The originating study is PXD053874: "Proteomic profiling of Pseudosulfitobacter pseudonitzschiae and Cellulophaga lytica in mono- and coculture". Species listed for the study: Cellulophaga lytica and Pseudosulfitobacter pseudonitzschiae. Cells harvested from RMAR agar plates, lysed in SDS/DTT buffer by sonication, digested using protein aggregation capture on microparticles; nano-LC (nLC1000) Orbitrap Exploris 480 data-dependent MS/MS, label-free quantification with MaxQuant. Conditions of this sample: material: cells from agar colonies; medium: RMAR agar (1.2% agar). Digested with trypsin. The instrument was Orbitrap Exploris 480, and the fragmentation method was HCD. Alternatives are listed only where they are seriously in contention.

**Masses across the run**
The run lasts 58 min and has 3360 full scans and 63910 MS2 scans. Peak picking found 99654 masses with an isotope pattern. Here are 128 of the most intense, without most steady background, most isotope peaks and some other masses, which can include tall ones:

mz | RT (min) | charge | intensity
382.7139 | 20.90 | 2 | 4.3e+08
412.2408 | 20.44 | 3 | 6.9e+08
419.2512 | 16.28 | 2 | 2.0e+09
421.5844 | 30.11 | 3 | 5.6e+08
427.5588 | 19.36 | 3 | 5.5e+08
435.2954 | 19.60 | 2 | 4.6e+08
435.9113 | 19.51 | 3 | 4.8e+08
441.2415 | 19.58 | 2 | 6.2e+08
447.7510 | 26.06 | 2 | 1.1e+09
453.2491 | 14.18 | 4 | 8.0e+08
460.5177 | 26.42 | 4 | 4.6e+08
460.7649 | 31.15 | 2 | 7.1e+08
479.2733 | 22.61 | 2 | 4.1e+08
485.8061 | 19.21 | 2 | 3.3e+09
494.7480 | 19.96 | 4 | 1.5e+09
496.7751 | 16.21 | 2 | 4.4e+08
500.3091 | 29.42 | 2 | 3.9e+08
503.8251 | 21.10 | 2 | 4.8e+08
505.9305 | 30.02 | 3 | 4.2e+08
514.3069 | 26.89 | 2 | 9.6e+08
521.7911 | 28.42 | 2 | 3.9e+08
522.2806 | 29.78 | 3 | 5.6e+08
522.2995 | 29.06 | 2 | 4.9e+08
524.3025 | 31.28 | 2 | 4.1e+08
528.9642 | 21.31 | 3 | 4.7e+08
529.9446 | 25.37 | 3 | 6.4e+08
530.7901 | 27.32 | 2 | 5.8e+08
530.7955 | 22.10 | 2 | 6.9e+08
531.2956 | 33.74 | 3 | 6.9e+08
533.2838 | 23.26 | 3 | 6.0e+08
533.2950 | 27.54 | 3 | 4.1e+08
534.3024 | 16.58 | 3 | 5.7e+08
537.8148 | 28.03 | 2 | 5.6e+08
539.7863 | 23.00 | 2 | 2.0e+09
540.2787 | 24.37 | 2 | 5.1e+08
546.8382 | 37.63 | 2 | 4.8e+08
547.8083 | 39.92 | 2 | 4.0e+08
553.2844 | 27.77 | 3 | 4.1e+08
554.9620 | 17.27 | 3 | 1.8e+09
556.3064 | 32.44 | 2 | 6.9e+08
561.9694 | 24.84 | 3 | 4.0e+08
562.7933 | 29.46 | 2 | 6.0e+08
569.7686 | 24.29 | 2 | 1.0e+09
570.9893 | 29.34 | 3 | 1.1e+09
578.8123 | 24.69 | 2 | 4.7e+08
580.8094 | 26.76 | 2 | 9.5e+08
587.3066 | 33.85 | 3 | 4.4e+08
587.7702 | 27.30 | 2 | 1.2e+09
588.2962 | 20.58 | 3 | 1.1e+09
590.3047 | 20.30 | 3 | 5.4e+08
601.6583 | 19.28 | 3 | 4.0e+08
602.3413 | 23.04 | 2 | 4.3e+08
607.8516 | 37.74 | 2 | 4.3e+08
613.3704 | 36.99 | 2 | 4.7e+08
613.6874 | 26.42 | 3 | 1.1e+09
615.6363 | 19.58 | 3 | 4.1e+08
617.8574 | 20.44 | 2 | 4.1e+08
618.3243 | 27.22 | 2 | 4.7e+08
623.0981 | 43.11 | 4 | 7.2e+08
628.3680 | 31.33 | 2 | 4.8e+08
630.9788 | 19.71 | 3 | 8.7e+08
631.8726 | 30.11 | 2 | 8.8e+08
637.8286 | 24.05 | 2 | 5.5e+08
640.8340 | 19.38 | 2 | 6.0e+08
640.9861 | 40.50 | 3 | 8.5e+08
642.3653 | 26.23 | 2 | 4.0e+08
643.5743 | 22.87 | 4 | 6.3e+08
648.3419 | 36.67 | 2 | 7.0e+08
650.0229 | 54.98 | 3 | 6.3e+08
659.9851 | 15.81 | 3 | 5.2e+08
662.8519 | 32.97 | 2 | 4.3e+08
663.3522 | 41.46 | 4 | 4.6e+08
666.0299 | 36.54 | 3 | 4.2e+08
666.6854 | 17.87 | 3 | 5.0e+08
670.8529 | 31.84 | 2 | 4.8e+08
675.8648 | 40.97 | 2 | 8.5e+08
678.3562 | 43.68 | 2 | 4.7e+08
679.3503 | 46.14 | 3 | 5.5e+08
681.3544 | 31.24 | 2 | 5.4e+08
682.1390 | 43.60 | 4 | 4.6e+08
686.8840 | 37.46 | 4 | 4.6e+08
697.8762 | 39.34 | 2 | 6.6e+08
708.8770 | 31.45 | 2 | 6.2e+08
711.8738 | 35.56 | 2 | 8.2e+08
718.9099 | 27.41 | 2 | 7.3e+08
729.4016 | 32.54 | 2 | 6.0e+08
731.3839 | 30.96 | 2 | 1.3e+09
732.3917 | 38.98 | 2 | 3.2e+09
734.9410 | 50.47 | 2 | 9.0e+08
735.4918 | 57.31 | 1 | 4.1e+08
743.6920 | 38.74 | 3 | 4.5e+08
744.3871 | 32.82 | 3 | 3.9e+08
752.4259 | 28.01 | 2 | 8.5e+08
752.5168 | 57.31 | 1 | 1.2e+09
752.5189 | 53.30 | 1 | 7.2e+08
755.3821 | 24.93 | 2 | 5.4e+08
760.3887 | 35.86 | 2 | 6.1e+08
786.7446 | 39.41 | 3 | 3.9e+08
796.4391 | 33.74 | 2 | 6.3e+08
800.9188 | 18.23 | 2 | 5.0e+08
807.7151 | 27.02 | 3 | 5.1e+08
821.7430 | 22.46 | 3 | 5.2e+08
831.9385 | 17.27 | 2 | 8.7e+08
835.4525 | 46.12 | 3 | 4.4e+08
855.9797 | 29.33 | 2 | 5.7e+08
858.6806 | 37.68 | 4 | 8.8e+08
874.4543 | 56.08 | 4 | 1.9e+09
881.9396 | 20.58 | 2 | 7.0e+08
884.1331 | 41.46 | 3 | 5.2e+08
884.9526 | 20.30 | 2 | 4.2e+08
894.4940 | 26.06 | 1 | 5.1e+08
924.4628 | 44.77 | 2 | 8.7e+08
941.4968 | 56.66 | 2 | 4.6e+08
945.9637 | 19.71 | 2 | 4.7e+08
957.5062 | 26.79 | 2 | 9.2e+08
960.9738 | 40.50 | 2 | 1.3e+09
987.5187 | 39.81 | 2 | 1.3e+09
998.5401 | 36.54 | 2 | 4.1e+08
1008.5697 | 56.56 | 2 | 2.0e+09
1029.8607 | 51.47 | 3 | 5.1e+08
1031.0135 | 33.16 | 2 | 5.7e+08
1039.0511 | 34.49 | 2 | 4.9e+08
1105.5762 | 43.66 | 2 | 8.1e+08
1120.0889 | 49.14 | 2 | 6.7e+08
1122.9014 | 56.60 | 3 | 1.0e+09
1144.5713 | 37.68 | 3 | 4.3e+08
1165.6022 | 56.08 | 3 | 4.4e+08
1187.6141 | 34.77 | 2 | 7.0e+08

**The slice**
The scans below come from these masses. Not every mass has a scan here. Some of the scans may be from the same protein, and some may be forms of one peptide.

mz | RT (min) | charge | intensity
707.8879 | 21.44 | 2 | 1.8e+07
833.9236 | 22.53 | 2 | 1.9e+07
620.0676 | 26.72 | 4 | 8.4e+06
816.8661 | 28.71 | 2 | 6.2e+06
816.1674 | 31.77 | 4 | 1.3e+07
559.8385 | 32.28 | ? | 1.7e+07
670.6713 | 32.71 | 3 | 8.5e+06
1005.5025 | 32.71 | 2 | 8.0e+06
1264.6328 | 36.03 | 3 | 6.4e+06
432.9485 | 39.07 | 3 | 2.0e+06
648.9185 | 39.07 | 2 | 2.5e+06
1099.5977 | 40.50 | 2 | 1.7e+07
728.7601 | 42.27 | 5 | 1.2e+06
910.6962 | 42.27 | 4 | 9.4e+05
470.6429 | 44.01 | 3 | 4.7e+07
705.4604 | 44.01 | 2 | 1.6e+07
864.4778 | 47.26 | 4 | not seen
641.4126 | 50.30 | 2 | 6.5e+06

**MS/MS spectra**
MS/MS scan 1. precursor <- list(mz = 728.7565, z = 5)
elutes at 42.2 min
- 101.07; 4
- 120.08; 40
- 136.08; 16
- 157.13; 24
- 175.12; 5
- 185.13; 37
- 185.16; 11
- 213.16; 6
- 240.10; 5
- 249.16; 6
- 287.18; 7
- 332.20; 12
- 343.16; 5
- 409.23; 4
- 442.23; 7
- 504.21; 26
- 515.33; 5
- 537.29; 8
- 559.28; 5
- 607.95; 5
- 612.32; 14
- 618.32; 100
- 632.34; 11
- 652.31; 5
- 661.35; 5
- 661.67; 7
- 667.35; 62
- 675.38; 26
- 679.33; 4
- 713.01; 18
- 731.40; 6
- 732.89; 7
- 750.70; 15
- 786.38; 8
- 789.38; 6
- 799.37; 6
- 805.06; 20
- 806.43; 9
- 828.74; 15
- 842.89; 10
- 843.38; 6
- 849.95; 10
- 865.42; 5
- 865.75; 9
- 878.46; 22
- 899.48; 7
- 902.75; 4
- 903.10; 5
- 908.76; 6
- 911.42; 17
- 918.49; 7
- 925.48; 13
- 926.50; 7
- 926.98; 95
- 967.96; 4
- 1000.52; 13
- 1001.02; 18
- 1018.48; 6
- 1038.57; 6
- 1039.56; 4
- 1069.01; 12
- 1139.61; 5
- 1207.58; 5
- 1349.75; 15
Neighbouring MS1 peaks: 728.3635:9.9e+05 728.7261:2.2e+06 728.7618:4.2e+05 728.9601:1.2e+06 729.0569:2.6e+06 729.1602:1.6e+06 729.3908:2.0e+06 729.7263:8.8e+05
Possible sequences: {"VINDLC[+71.0371]GIEQAYITTIHSYTTDQSLHDQPHR": "90%"}
Source protein: Glyceraldehyde-3-phosphate dehydrogenase, type I (Celly_0589, F0RAN1)
Annotation: [(101.07, "immonium Q"), (136.08, "immonium Y"), (175.12, "y(1)"), (185.16, "a(2)"), (213.16, "b(2)"), (343.16, "int IND"), (409.23, "y(3)"), (442.23, "b(4)"), (537.29, "y(4)"), (559.28, "y(9)²⁺"), (607.95, "y(15)³⁺"), (652.31, "y(5)"), (679.33, "y(17)³⁺"), (713.01, "y(18)³⁺"), (750.70, "y(19)³⁺"), (786.38, "b(7)"), (789.38, "y(6)"), (799.37, "y(13)²⁺"), (805.06, "y(20)³⁺"), (828.74, "y(21)³⁺"), (842.89, "y(14)²⁺"), (899.48, "b(8)"), (911.42, "y(15)²⁺"), (967.96, "y(16)²⁺"), (1018.48, "y(17)²⁺"), (1069.01, "y(18)²⁺")]
Further peaks fit a co-eluting peptide: AIFPGSFDPLTLGHTDIINR, 3+, precursor 728.72. Ions: b(2) 185.13, b(3) 332.20, y(4) 515.33, y(6) 731.40, y(8) 925.48, y(9) 1038.57, y(12) 1349.75

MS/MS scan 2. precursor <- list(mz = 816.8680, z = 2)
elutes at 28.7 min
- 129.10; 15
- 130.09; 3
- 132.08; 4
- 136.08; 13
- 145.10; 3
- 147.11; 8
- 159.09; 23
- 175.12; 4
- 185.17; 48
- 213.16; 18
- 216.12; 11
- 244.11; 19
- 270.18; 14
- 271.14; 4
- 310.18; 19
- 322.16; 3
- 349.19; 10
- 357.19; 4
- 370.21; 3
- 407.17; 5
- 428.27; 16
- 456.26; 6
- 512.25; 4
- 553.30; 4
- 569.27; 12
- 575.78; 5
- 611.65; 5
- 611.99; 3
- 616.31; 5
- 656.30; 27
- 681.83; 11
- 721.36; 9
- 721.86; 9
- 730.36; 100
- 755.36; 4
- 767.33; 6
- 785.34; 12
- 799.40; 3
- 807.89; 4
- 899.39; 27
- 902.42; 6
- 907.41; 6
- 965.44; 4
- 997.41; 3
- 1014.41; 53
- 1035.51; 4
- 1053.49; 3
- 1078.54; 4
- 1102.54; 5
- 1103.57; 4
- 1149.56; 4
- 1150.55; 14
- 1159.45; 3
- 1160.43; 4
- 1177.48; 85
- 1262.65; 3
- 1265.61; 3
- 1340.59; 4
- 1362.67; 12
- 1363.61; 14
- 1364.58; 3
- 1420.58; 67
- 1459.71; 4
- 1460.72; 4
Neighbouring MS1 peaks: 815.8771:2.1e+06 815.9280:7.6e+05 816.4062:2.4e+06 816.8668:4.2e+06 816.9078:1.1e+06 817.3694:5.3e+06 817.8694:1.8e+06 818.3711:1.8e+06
Possible sequences: {"VIGWYDNESGYSSR": "99%"}
Source protein: Glyceraldehyde-3-phosphate dehydrogenase, type I (Celly_0589, F0RAN1)
Annotation: [(136.08, "immonium Y"), (159.09, "immonium W"), (175.12, "y(1)"), (185.17, "a(2)"), (213.16, "b(2)"), (216.12, "int GW-CO"), (244.11, "int GW"), (270.18, "b(3)"), (349.19, "y(3)"), (357.19, "int IGW"), (407.17, "int GWY"), (428.27, "a(4)"), (456.26, "b(4)"), (512.25, "y(4)"), (569.27, "y(5)"), (656.30, "y(6)"), (767.33, "y(13)²⁺"), (785.34, "y(7)"), (899.39, "y(8)"), (1014.41, "y(9)"), (1177.48, "y(10)"), (1420.58, "y(12)")]
Further peaks fit a co-eluting peptide: GVNVIAISSDTEEVAK, 2+, precursor 816.43. Ions: y(1) 147.11, b(3) 271.14, b(4) 370.21, y(9) 965.44, y(11) 1149.56, y(12) 1262.65

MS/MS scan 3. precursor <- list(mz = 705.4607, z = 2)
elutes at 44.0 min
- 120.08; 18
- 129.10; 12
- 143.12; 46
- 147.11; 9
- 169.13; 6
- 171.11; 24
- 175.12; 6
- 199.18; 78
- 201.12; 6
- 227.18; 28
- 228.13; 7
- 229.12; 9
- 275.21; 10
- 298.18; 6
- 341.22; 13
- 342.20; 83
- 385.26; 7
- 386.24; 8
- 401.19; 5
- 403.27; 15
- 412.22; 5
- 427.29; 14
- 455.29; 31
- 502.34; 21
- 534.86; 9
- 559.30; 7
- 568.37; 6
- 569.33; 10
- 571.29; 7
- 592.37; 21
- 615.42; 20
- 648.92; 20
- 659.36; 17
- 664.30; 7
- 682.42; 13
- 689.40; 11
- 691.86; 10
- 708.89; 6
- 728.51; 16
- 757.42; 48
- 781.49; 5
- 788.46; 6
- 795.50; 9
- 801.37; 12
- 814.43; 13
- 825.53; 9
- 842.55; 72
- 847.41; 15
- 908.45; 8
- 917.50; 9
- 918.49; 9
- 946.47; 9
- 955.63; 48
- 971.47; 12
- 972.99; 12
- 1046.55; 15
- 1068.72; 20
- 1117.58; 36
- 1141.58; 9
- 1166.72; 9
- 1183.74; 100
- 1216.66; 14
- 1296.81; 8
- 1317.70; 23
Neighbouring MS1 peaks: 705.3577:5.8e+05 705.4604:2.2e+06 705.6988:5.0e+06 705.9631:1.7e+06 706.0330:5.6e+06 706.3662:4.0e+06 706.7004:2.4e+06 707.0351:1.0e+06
Possible sequences: {"IIDLINLLVQKK": "99%"}
Source protein: Glyceraldehyde-3-phosphate dehydrogenase, type I (Celly_0589, F0RAN1)
Annotation: [(129.10, "y(1)-H2O"), (147.11, "y(1)"), (199.18, "a(2)"), (201.12, "int ID-CO"), (227.18, "b(2)"), (228.13, "int IN"), (229.12, "int ID"), (275.21, "y(2)"), (341.22, "int LIN"), (342.20, "b(3)"), (385.26, "y(3)-H2O"), (386.24, "y(3)-NH3"), (403.27, "y(3)"), (427.29, "a(4)"), (455.29, "b(4)"), (502.34, "y(4)"), (534.86, "y(9)²⁺"), (568.37, "b(5)"), (592.37, "y(10)²⁺"), (615.42, "y(5)"), (648.92, "y(11)²⁺"), (682.42, "b(6)"), (728.51, "y(6)"), (795.50, "b(7)"), (842.55, "y(7)"), (955.63, "y(8)"), (1068.72, "y(9)"), (1166.72, "y(10)-NH3"), (1183.74, "y(10)")]
Further peaks fit a co-eluting peptide: AVEGMNPVTVAEEVSKAVER, 3+, precursor 705.70. Ions: b(2) 171.11, y(1) 175.12, y(6) 689.40, y(7) 788.46, y(8) 917.50, y(9) 1046.55, y(10) 1117.58, y(11) 1216.66, y(12) 1317.70

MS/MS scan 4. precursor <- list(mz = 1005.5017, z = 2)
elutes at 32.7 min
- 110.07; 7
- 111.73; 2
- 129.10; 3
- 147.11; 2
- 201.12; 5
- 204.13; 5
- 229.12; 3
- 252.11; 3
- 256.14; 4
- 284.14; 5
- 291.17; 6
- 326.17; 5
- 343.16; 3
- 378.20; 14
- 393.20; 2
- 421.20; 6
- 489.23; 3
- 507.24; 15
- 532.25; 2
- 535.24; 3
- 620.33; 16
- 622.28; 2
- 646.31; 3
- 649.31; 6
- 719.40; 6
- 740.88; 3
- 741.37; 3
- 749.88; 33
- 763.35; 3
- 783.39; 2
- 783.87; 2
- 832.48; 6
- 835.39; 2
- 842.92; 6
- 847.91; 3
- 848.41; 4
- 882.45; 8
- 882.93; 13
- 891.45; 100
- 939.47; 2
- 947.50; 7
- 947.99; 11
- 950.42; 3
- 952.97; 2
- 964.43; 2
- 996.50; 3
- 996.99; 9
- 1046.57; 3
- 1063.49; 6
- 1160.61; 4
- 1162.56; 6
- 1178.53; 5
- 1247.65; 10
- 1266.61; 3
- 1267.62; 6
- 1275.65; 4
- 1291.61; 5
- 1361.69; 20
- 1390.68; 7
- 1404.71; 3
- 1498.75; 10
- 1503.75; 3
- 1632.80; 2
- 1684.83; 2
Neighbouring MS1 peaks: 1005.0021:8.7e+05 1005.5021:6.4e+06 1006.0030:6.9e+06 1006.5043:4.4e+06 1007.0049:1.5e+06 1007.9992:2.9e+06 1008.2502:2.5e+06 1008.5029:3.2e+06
Possible sequences: {"DIPWHNSNVDLVIESSGK": "99%"}
Source protein: Glyceraldehyde-3-phosphate dehydrogenase, type I (Celly_0589, F0RAN1)
Annotation: [(110.07, "immonium H"), (129.10, "y(1)-H2O"), (147.11, "y(1)"), (201.12, "a(2)"), (204.13, "y(2)"), (229.12, "b(2)"), (252.11, "int HN"), (256.14, "int PW-CO"), (284.14, "int PW"), (291.17, "y(3)"), (326.17, "b(3)"), (378.20, "y(4)"), (421.20, "int PWH"), (489.23, "y(5)-H2O"), (507.24, "y(5)"), (532.25, "b(9)²⁺"), (620.33, "y(6)"), (646.31, "b(11)²⁺"), (649.31, "b(5)"), (719.40, "y(7)"), (740.88, "y(14)-H2O²⁺"), (741.37, "y(14)-NH3²⁺"), (749.88, "y(14)²⁺"), (763.35, "b(6)"), (832.48, "y(8)"), (842.92, "y(15)²⁺"), (882.45, "y(16)-H2O²⁺"), (882.93, "y(16)-NH3²⁺"), (891.45, "y(16)²⁺"), (939.47, "y(17)-NH3²⁺"), (947.50, "y(9)"), (947.99, "y(17)²⁺"), (964.43, "b(8)"), (996.50, "p-H2O²⁺"), (996.99, "p-NH3²⁺"), (1046.57, "y(10)"), (1063.49, "b(9)"), (1160.61, "y(11)"), (1178.53, "b(10)"), (1247.65, "y(12)"), (1291.61, "b(11)"), (1361.69, "y(13)"), (1390.68, "b(12)"), (1498.75, "y(14)"), (1503.75, "b(13)"), (1632.80, "b(14)"), (1684.83, "y(15)")]

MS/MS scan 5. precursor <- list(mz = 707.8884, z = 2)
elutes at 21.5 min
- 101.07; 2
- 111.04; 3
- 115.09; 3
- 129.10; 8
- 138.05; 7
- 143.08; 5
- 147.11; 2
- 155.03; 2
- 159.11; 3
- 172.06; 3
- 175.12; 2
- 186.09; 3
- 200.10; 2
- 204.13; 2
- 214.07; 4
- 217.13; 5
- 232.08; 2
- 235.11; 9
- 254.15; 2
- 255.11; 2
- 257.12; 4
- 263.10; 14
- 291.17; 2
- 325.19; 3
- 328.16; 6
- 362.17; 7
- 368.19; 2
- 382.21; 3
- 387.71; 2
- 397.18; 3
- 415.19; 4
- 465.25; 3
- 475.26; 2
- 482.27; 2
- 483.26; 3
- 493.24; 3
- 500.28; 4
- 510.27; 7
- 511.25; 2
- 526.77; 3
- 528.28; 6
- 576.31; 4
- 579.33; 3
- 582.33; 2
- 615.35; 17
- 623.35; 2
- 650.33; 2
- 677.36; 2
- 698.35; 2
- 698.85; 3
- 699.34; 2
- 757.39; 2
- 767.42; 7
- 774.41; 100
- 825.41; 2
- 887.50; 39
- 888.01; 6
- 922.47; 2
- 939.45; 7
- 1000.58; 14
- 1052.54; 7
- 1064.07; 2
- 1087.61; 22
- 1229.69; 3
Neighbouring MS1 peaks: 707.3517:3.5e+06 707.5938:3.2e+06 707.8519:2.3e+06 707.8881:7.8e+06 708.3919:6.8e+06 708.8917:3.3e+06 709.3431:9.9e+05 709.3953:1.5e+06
Possible sequences: {"AAGQSIIPTTTGAAR": "99%"}
Source protein: Glyceraldehyde-3-phosphate dehydrogenase, type I (Celly_0589, F0RAN1)
Annotation: [(101.07, "immonium Q"), (115.09, "a(2)"), (143.08, "b(2)"), (175.12, "y(1)"), (186.09, "int GQ"), (200.10, "b(3)"), (257.12, "int AGQ"), (328.16, "b(4)"), (387.71, "y(8)²⁺"), (397.18, "b(5)-H2O"), (415.19, "b(5)"), (475.26, "y(5)"), (500.28, "a(6)"), (510.27, "b(6)-H2O"), (511.25, "b(6)-NH3"), (528.28, "b(6)"), (576.31, "y(6)"), (623.35, "b(7)-H2O"), (677.36, "y(7)"), (757.39, "y(8)-NH3"), (774.41, "y(8)"), (887.50, "y(9)"), (1000.58, "y(10)"), (1087.61, "y(11)")]
Further peaks fit a co-eluting peptide: DFVLNQDKYSGK, 2+, precursor 707.36. Ions: y(1) 147.11, y(2) 204.13, b(2) 263.10, y(3) 291.17, b(3) 362.17, y(5) 582.33, y(7) 825.41, y(8) 939.45, y(9) 1052.54

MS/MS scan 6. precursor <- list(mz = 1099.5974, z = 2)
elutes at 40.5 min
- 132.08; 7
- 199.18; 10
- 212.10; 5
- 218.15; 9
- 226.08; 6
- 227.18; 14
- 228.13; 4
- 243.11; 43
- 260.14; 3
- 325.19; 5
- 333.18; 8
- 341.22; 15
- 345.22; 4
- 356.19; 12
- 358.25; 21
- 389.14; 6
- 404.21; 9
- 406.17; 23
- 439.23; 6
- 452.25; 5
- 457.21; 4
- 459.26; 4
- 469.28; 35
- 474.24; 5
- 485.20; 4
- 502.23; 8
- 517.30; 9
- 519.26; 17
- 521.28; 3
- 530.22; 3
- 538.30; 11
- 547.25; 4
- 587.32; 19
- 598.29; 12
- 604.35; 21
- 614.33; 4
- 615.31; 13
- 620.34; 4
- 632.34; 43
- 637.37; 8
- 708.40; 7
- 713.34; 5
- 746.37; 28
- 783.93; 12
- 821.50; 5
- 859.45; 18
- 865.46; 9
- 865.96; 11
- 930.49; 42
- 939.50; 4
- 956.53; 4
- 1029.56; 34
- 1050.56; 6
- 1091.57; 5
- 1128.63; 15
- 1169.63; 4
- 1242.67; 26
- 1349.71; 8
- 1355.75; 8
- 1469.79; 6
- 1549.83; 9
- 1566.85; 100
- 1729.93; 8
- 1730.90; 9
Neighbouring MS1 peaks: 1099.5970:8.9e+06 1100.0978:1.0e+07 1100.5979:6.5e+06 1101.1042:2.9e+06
Possible sequences: {"LLNQYPNLNVVAINDLADAK": "99%"}
Source protein: Glyceraldehyde-3-phosphate dehydrogenase, type I (Celly_0589, F0RAN1)
Annotation: [(199.18, "a(2)"), (212.10, "int PN"), (218.15, "y(2)"), (227.18, "b(2)"), (228.13, "int LN"), (243.11, "int NQ"), (325.19, "int PNL"), (333.18, "y(3)"), (341.22, "b(3)"), (356.19, "int LNQ"), (404.21, "y(4)"), (406.17, "int NQY"), (439.23, "int PNLN"), (452.25, "b(4)-NH3"), (469.28, "b(4)"), (517.30, "y(5)"), (519.26, "int LNQY"), (538.30, "int PNLNV"), (604.35, "a(5)"), (614.33, "b(5)-H2O"), (615.31, "b(5)-NH3"), (632.34, "b(5)"), (637.37, "int PNLNVV"), (746.37, "y(7)"), (783.93, "y(15)²⁺"), (859.45, "y(8)"), (865.46, "y(16)²⁺"), (865.96, "y(16)²⁺+i"), (930.49, "y(9)"), (939.50, "b(8)-NH3"), (956.53, "b(8)"), (1029.56, "y(10)"), (1128.63, "y(11)"), (1169.63, "b(10)"), (1242.67, "y(12)"), (1355.75, "y(13)"), (1469.79, "y(14)"), (1549.83, "b(14)-NH3")]

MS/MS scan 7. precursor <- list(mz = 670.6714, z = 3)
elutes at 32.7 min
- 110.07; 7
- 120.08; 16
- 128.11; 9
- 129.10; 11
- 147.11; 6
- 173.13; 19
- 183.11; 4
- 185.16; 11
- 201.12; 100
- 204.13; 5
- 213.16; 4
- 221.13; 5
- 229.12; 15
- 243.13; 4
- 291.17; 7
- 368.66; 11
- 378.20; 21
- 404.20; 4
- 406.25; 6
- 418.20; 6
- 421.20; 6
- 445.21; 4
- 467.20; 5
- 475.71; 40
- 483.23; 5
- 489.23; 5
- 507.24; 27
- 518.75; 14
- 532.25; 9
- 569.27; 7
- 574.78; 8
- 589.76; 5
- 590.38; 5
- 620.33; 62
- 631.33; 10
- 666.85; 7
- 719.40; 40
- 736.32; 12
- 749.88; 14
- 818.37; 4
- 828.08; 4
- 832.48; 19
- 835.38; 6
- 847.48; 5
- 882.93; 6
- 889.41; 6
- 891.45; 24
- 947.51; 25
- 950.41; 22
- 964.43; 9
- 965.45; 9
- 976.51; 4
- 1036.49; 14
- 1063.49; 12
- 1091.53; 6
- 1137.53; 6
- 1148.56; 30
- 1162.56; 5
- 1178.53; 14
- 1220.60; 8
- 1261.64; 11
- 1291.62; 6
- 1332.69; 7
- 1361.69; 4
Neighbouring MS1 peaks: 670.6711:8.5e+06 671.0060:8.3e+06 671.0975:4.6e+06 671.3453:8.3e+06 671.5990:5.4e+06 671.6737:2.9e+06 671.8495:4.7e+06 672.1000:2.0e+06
Same neutral mass as scan 4, at another charge and at about the same time. Shared peaks include scan 4's y(5), y(6), y(7), y(8), y(9), y(13), y(14)²⁺ and y(16)²⁺.
Possible sequences: {"DIPWHNSNVDLVIESSGK": "99%"}
Source protein: Glyceraldehyde-3-phosphate dehydrogenase, type I (Celly_0589, F0RAN1)
Annotation: [(110.07, "immonium H"), (129.10, "y(1)-H2O"), (147.11, "y(1)"), (185.16, "int LV-CO"), (201.12, "a(2)"), (204.13, "y(2)"), (213.16, "int LV"), (229.12, "b(2)"), (243.13, "int IE"), (291.17, "y(3)"), (378.20, "y(4)"), (421.20, "int PWH"), (489.23, "y(5)-H2O"), (507.24, "y(5)"), (532.25, "b(9)²⁺"), (589.76, "b(10)²⁺"), (620.33, "y(6)"), (719.40, "y(7)"), (736.32, "int PWHNSN"), (749.88, "y(14)²⁺"), (832.48, "y(8)"), (882.93, "y(16)-NH3²⁺"), (891.45, "y(16)²⁺"), (947.51, "y(9)"), (964.43, "b(8)"), (1063.49, "b(9)"), (1178.53, "b(10)"), (1291.62, "b(11)"), (1361.69, "y(13)")]

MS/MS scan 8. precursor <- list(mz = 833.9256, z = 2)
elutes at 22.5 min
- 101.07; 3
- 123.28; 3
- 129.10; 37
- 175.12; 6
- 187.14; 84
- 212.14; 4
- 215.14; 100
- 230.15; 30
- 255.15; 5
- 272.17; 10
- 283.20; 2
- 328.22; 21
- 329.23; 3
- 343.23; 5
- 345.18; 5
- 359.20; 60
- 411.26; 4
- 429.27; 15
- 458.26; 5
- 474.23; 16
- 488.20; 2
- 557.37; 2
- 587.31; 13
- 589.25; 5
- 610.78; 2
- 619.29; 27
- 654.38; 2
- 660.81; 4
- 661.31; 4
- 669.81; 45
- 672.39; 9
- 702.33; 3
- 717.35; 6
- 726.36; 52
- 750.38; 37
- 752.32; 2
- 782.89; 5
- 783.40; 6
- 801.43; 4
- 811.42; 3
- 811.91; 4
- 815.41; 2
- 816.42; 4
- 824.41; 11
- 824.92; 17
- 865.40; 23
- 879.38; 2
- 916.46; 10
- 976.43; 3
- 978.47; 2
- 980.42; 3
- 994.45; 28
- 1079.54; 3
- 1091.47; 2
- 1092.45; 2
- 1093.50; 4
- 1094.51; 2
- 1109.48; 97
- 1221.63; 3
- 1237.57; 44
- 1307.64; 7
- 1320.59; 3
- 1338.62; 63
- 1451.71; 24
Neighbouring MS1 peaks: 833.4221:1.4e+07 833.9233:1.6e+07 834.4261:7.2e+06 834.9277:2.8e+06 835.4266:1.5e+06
Possible sequences: no reliable match

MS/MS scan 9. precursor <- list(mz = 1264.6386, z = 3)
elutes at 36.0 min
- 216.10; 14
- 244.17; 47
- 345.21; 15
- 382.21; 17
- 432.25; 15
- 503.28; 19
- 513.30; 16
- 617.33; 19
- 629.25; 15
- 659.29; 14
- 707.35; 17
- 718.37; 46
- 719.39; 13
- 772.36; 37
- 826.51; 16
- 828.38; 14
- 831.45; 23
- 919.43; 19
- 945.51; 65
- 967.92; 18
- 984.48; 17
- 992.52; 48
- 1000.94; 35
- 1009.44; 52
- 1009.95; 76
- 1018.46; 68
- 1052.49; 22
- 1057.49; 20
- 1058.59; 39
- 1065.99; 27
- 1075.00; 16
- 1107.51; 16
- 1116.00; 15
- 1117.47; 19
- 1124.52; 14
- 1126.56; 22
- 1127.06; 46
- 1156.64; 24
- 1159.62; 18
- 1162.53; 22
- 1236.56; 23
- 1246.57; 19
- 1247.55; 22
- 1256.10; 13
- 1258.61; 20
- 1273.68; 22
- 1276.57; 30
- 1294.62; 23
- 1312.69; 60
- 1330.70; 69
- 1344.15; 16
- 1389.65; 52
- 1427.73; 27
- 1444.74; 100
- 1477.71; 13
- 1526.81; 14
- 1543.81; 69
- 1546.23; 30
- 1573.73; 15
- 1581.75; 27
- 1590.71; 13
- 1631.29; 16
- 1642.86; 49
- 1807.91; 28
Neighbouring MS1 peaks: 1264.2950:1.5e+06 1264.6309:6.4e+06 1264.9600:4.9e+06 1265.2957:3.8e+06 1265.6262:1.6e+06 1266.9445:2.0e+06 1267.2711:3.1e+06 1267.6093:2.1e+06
Possible sequences: {"YDSVHGIFNENISNTENTIVVNGNTINLTNASTPK as its M+1 isotope": "90%"}
Source protein: Glyceraldehyde-3-phosphate dehydrogenase, type I (Celly_0589, F0RAN1)
Annotation: [(216.10, "int NT"), (244.17, "y(2)"), (345.21, "y(3)"), (432.25, "y(4)"), (503.28, "y(5)"), (617.33, "y(6)"), (659.29, "b(6)"), (718.37, "y(7)"), (772.36, "b(7)"), (831.45, "y(8)"), (919.43, "b(8)"), (945.51, "y(9)"), (967.92, "b(17)²⁺"), (1009.44, "b(18)-H2O²⁺"), (1009.95, "b(18)-NH3²⁺"), (1018.46, "b(18)²⁺"), (1058.59, "y(10)"), (1065.99, "b(19)-H2O²⁺"), (1075.00, "b(19)²⁺"), (1116.00, "b(20)-NH3²⁺"), (1124.52, "b(20)²⁺"), (1159.62, "y(11)"), (1162.53, "b(10)"), (1258.61, "p-NH3³⁺"), (1273.68, "y(12)"), (1276.57, "b(11)"), (1312.69, "y(13)-H2O"), (1330.70, "y(13)"), (1389.65, "b(12)"), (1427.73, "y(14)-NH3"), (1444.74, "y(14)"), (1526.81, "y(15)-NH3"), (1543.81, "y(15)"), (1590.71, "b(14)"), (1642.86, "y(16)")]

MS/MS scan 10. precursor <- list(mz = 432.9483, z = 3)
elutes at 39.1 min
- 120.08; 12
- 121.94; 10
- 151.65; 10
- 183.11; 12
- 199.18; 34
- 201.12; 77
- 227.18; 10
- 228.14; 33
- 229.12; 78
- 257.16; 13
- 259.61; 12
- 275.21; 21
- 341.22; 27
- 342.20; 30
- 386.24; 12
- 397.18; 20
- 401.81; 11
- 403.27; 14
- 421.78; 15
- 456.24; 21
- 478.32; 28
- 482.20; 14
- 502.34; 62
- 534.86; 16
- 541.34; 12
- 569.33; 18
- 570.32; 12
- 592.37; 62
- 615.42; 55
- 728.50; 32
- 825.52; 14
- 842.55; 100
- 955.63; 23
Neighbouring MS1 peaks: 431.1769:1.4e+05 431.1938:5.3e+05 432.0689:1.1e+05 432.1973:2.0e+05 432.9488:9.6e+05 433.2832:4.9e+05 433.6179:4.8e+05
Against scan 3, this peptide measures about 113.08 Da lighter. Recurring here: that scan's y(3), y(4), y(5), y(6), y(7), y(8), y(9)²⁺ and y(10)²⁺. Moved by the same mass: that scan's b(3) to 229.12 (b(2) here), b(4) to 342.20 (b(3) here), b(6) to 569.33 (b(5) here).
Possible sequences: {"IDLINLLVQKK": "99%"}
Source protein: Glyceraldehyde-3-phosphate dehydrogenase, type I (Celly_0589, F0RAN1)
Annotation: [(199.18, "int LI-CO"), (201.12, "a(2)"), (227.18, "int LI"), (228.14, "int IN"), (229.12, "b(2)"), (257.16, "int QK"), (275.21, "y(2)"), (341.22, "int LIN"), (342.20, "b(3)"), (386.24, "y(3)-NH3"), (403.27, "y(3)"), (421.78, "y(7)²⁺"), (478.32, "y(8)²⁺"), (502.34, "y(4)"), (534.86, "y(9)²⁺"), (569.33, "b(5)"), (592.37, "y(10)²⁺"), (615.42, "y(5)"), (728.50, "y(6)"), (825.52, "y(7)-NH3"), (842.55, "y(7)"), (955.63, "y(8)")]

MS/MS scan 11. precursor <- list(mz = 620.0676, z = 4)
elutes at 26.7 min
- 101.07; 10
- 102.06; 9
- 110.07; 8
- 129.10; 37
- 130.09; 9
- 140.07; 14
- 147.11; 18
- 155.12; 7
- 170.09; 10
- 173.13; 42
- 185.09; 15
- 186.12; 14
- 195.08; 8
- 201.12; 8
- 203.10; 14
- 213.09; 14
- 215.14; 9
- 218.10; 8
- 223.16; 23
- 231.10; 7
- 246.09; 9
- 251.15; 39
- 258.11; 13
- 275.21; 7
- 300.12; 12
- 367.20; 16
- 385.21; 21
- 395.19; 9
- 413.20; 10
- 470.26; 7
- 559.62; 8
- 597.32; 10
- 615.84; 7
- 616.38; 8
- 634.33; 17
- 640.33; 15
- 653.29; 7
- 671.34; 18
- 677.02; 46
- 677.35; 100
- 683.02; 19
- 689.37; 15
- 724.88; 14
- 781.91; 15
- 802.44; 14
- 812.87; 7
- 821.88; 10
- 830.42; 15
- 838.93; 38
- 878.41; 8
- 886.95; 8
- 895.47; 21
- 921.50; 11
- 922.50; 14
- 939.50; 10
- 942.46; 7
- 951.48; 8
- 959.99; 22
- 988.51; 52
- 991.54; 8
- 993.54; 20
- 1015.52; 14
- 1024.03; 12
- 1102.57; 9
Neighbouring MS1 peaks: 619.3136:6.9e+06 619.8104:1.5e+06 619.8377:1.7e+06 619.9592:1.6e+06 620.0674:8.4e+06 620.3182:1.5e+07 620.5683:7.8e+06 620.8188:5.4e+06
Possible sequences: {"ETSIQEINNAFKYHADNNLKK": "99%"}
Source protein: Glyceraldehyde-3-phosphate dehydrogenase, type I (Celly_0589, F0RAN1)
Annotation: [(101.07, "immonium Q"), (102.06, "a(1)"), (110.07, "immonium H"), (129.10, "y(1)-H2O"), (130.09, "y(1)-NH3"), (147.11, "y(1)"), (203.10, "a(2)"), (213.09, "b(2)-H2O"), (231.10, "b(2)"), (275.21, "y(2)"), (300.12, "b(3)-H2O"), (413.20, "b(4)-H2O"), (470.26, "y(8)²⁺"), (559.62, "y(14)³⁺"), (597.32, "y(15)³⁺"), (615.84, "y(10)²⁺"), (616.38, "y(5)"), (640.33, "y(16)³⁺"), (683.02, "y(17)³⁺"), (689.37, "y(11)²⁺"), (724.88, "y(12)²⁺"), (781.91, "y(13)²⁺"), (802.44, "y(7)"), (830.42, "y(14)-NH3²⁺"), (838.93, "y(14)²⁺"), (895.47, "y(15)²⁺"), (921.50, "y(8)-H2O"), (939.50, "y(8)"), (951.48, "y(16)-NH3²⁺"), (959.99, "y(16)²⁺"), (1015.52, "y(17)-NH3²⁺"), (1024.03, "y(17)²⁺"), (1102.57, "y(9)")]

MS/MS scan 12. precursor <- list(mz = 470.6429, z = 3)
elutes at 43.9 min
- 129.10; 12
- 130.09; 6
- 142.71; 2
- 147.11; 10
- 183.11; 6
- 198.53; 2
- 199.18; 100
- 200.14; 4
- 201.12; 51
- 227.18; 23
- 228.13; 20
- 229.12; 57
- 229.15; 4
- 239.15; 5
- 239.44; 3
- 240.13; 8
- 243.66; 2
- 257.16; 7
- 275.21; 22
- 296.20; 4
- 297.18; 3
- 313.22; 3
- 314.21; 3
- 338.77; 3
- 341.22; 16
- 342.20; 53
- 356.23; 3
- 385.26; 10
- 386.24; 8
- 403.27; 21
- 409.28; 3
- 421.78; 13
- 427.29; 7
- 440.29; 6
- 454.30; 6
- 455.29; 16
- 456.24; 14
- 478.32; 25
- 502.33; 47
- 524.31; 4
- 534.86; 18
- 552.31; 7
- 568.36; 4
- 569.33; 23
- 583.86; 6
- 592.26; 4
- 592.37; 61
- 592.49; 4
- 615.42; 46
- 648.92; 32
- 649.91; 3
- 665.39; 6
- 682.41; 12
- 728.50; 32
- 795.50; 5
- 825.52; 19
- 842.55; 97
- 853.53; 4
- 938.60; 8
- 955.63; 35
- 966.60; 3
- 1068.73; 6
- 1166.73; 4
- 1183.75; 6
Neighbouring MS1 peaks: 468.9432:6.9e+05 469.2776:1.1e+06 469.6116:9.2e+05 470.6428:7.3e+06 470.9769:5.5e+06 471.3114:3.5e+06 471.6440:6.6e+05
The same neutral mass as scan 3, at another charge and at about the same time. Shared peaks include scan 3's y(6), y(7), y(8), y(9), y(9)²⁺, y(10), y(10)²⁺ and y(11)²⁺.
Possible sequences: {"IIDLINLLVQKK": "99%"}
Source protein: Glyceraldehyde-3-phosphate dehydrogenase, type I (Celly_0589, F0RAN1)
Annotation: [(129.10, "y(1)-H2O"), (130.09, "y(1)-NH3"), (147.11, "y(1)"), (199.18, "a(2)"), (200.14, "int IN-CO"), (201.12, "int ID-CO"), (227.18, "b(2)"), (228.13, "int IN"), (229.12, "int ID"), (257.16, "int QK"), (275.21, "y(2)"), (314.21, "a(3)"), (341.22, "int LIN"), (342.20, "b(3)"), (356.23, "int VQK"), (385.26, "y(3)-H2O"), (386.24, "y(3)-NH3"), (403.27, "y(3)"), (421.78, "y(7)²⁺"), (427.29, "a(4)"), (440.29, "int NLLV"), (454.30, "int LINL"), (455.29, "b(4)"), (456.24, "int DLIN"), (478.32, "y(8)²⁺"), (502.33, "y(4)"), (534.86, "y(9)²⁺"), (583.86, "y(10)-NH3²⁺"), (592.37, "y(10)²⁺"), (615.42, "y(5)"), (648.92, "y(11)²⁺"), (665.39, "b(6)-NH3"), (682.41, "b(6)"), (728.50, "y(6)"), (795.50, "b(7)"), (825.52, "y(7)-NH3"), (842.55, "y(7)"), (938.60, "y(8)-NH3"), (955.63, "y(8)"), (1068.73, "y(9)"), (1166.73, "y(10)-NH3"), (1183.75, "y(10)")]

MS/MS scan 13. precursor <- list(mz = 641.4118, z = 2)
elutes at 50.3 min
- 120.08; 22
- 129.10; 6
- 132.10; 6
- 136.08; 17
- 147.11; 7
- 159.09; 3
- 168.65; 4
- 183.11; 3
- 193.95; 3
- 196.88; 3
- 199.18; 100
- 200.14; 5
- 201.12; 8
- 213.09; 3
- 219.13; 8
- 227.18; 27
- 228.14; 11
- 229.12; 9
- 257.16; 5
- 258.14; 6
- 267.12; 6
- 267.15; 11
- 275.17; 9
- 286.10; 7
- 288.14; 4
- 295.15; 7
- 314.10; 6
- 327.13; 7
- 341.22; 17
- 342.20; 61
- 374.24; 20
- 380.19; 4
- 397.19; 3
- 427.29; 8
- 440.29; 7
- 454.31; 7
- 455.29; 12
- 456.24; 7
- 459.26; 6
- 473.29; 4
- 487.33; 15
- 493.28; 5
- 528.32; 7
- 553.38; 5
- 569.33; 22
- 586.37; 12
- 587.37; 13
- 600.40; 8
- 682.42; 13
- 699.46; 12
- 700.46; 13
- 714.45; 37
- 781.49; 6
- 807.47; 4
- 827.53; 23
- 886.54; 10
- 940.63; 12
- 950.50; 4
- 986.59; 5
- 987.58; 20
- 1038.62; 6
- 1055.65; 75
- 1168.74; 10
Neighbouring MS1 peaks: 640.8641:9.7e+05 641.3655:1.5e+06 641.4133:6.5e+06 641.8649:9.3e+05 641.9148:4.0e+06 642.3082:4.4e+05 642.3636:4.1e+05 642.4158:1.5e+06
Against scan 3, the neutral mass is about 128.10 Da lighter. The peaks in common include that scan's b(2), b(3), b(4), b(6) and y(1). Shifted by that mass: scan 3's y(3) to 275.17 (y(2) here), y(4) to 374.24 (y(3) here), y(5) to 487.33 (y(4) here), y(6) to 600.40 (y(5) here), y(7) to 714.45 (y(6) here).
Possible sequences: {"IIDLINLLVQK": "99%"}
Source protein: Glyceraldehyde-3-phosphate dehydrogenase, type I (Celly_0589, F0RAN1)
Annotation: [(129.10, "y(1)-H2O"), (147.11, "y(1)"), (199.18, "a(2)"), (200.14, "int IN-CO"), (201.12, "int ID-CO"), (227.18, "b(2)"), (228.14, "int IN"), (229.12, "int ID"), (257.16, "y(2)-H2O"), (258.14, "y(2)-NH3"), (275.17, "y(2)"), (341.22, "int LIN"), (342.20, "b(3)"), (374.24, "y(3)"), (427.29, "a(4)"), (440.29, "int NLLV"), (454.31, "int LINL"), (455.29, "b(4)"), (487.33, "y(4)"), (600.40, "y(5)"), (682.42, "b(6)"), (714.45, "y(6)"), (827.53, "y(7)"), (940.63, "y(8)"), (1038.62, "y(9)-NH3"), (1055.65, "y(9)"), (1168.74, "y(10)")]

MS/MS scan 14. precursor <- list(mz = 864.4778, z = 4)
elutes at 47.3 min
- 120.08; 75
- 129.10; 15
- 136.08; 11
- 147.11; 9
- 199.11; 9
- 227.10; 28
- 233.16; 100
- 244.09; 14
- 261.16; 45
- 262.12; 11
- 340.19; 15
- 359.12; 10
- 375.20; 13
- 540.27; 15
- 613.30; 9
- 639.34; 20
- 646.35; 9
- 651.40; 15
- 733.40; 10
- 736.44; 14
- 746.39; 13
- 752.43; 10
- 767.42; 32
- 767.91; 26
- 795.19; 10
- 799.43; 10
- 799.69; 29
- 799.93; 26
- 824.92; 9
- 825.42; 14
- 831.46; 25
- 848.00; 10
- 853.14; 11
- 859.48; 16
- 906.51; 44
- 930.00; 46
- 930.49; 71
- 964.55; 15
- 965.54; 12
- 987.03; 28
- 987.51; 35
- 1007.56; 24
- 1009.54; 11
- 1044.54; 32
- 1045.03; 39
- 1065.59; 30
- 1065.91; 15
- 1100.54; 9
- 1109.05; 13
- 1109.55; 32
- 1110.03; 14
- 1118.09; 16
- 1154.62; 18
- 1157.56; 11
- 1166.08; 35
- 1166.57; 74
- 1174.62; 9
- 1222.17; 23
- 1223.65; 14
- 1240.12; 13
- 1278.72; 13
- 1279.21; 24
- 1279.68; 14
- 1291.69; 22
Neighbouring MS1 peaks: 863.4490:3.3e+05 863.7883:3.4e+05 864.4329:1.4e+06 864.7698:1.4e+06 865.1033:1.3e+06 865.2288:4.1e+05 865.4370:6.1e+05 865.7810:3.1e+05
Possible sequences: {"IFPELAEVIGGC[+71.0371]GIRVPVPNGSLTDITFNVKK": "90%"}
Source protein: Glyceraldehyde-3-phosphate dehydrogenase, type I (Celly_0589, F0RAN1)
Annotation: [(120.08, "immonium F"), (129.10, "y(1)-H2O"), (147.11, "y(1)"), (233.16, "a(2)"), (261.16, "b(2)"), (340.19, "int PEL"), (540.27, "int PELAE"), (639.34, "int PELAEV"), (736.44, "y(6)"), (767.42, "y(14)²⁺"), (799.43, "y(30)⁴⁺"), (799.69, "y(30)⁴⁺+i"), (906.51, "y(17)-NH3²⁺"), (964.55, "y(8)"), (1065.59, "y(9)"), (1222.17, "y(23)²⁺"), (1278.72, "y(24)²⁺"), (1279.21, "y(24)²⁺+i")]
Further peaks fit a co-eluting peptide: LFNEDNPIDEIHFTPGTPFFLK, 3+, precursor 864.43. Ions: b(3) 375.20, y(9) 1007.56, y(10) 1154.62, y(11) 1291.69

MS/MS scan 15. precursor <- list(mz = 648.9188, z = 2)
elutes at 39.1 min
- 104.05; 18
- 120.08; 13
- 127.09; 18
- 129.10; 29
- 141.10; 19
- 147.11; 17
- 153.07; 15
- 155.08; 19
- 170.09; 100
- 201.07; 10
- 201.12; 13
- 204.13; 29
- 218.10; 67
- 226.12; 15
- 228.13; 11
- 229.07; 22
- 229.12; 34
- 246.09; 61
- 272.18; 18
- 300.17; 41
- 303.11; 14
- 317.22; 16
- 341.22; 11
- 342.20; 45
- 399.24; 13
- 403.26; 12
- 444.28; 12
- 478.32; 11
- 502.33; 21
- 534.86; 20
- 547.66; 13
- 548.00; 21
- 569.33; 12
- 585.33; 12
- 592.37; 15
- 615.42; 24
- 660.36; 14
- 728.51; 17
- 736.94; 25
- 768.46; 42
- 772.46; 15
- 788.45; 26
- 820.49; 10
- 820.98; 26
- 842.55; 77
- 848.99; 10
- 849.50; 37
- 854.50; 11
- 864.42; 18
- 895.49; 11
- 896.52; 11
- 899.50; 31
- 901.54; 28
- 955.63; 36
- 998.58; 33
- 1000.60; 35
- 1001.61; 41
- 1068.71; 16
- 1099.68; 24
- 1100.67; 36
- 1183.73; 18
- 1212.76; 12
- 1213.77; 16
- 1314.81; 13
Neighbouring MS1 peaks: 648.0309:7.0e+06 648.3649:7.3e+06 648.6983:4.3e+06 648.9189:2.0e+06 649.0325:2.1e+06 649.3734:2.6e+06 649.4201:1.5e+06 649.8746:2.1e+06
Same neutral mass as scan 10, in a different charge state and at about the same time. Recurring here: scan 10's y(4), y(5), y(6), y(7), y(8), y(8)²⁺, y(9)²⁺ and y(10)²⁺.
Possible sequences: {"IDLINLLVQKK": "99%"}
Source protein: Glyceraldehyde-3-phosphate dehydrogenase, type I (Celly_0589, F0RAN1)
Annotation: [(129.10, "y(1)-H2O"), (147.11, "y(1)"), (201.12, "a(2)"), (229.12, "b(2)"), (341.22, "int LIN"), (342.20, "b(3)"), (403.26, "y(3)"), (478.32, "y(8)²⁺"), (502.33, "y(4)"), (534.86, "y(9)²⁺"), (569.33, "b(5)"), (592.37, "y(10)²⁺"), (615.42, "y(5)"), (728.51, "y(6)"), (842.55, "y(7)"), (955.63, "y(8)"), (1068.71, "y(9)"), (1183.73, "y(10)")]

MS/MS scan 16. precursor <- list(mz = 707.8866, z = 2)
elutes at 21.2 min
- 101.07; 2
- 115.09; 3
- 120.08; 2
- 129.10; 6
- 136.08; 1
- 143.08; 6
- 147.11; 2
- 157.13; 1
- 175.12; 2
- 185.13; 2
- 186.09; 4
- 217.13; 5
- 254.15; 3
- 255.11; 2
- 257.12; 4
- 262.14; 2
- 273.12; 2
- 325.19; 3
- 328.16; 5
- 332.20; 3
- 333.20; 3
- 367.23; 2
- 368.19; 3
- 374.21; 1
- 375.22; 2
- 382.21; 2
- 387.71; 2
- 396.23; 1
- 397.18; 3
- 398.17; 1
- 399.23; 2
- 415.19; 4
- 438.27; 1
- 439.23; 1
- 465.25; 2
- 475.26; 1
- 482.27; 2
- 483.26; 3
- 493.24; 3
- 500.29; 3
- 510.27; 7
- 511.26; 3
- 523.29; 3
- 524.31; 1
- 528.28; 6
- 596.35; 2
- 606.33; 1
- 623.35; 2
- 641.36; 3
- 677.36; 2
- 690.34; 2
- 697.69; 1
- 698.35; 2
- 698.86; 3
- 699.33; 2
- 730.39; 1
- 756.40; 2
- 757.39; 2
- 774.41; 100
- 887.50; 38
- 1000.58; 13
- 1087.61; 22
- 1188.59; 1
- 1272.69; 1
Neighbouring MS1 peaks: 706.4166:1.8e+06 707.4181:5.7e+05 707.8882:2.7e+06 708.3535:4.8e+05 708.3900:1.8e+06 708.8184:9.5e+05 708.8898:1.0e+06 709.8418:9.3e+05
Same precursor as scan 5 and at about the same time. Recurring here: scan 5's y(1), y(5), y(7), y(8), y(8)²⁺, y(9), y(10) and y(11).
Possible sequences: {"AAGQSIIPTTTGAAR": "99%"}
Source protein: Glyceraldehyde-3-phosphate dehydrogenase, type I (Celly_0589, F0RAN1)
Annotation: [(101.07, "immonium Q"), (115.09, "a(2)"), (143.08, "b(2)"), (175.12, "y(1)"), (186.09, "int GQ"), (255.11, "int GQS-H2O"), (257.12, "int AGQ"), (273.12, "int GQS"), (328.16, "b(4)"), (374.21, "y(4)"), (387.71, "y(8)²⁺"), (397.18, "b(5)-H2O"), (398.17, "b(5)-NH3"), (415.19, "b(5)"), (475.26, "y(5)"), (510.27, "b(6)-H2O"), (528.28, "b(6)"), (623.35, "b(7)-H2O"), (641.36, "b(7)"), (677.36, "y(7)"), (756.40, "y(8)-H2O"), (757.39, "y(8)-NH3"), (774.41, "y(8)"), (887.50, "y(9)"), (1000.58, "y(10)"), (1087.61, "y(11)"), (1272.69, "y(13)")]

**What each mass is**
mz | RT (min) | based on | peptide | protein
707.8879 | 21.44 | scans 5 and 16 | AAGQSIIPTTTGAAR | Glyceraldehyde-3-phosphate dehydrogenase, type I (F0RAN1)
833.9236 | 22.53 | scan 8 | unknown | -
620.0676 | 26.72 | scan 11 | ETSIQEINNAFKYHADNNLKK | Glyceraldehyde-3-phosphate dehydrogenase, type I (F0RAN1)
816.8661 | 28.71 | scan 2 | VIGWYDNESGYSSR | Glyceraldehyde-3-phosphate dehydrogenase, type I (F0RAN1)
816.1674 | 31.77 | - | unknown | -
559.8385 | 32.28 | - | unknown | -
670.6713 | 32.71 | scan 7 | DIPWHNSNVDLVIESSGK | Glyceraldehyde-3-phosphate dehydrogenase, type I (F0RAN1)
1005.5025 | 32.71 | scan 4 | DIPWHNSNVDLVIESSGK | Glyceraldehyde-3-phosphate dehydrogenase, type I (F0RAN1)
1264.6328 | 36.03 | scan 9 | YDSVHGIFNENISNTENTIVVNGNTINLTNASTPK as its M+1 isotope | Glyceraldehyde-3-phosphate dehydrogenase, type I (F0RAN1)
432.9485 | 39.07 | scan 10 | IDLINLLVQKK | Glyceraldehyde-3-phosphate dehydrogenase, type I (F0RAN1)
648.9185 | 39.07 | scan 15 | IDLINLLVQKK | Glyceraldehyde-3-phosphate dehydrogenase, type I (F0RAN1)
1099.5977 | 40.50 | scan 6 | LLNQYPNLNVVAINDLADAK | Glyceraldehyde-3-phosphate dehydrogenase, type I (F0RAN1)
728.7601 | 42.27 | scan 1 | VINDLC[+71.0371]GIEQAYITTIHSYTTDQSLHDQPHR | Glyceraldehyde-3-phosphate dehydrogenase, type I (F0RAN1)
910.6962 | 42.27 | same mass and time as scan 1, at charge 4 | VINDLC[+71.0371]GIEQAYITTIHSYTTDQSLHDQPHR | Glyceraldehyde-3-phosphate dehydrogenase, type I (F0RAN1)
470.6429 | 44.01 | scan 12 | IIDLINLLVQKK | Glyceraldehyde-3-phosphate dehydrogenase, type I (F0RAN1)
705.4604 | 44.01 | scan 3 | IIDLINLLVQKK | Glyceraldehyde-3-phosphate dehydrogenase, type I (F0RAN1)
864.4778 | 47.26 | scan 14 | IFPELAEVIGGC[+71.0371]GIRVPVPNGSLTDITFNVKK | Glyceraldehyde-3-phosphate dehydrogenase, type I (F0RAN1)
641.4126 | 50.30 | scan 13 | IIDLINLLVQK | Glyceraldehyde-3-phosphate dehydrogenase, type I (F0RAN1)

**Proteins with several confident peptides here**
- Scans 1, 2, 3, 4, 5, 6, 7, 9, 10, 11, 12, 13, 14, 15 and 16: 11 peptides of Glyceraldehyde-3-phosphate dehydrogenase, type I (Celly_0589, F0RAN1). These scans cover residues 21-40, 48-100, 164-194, 201-215, 220-272 and 309-334 of its 336 residues.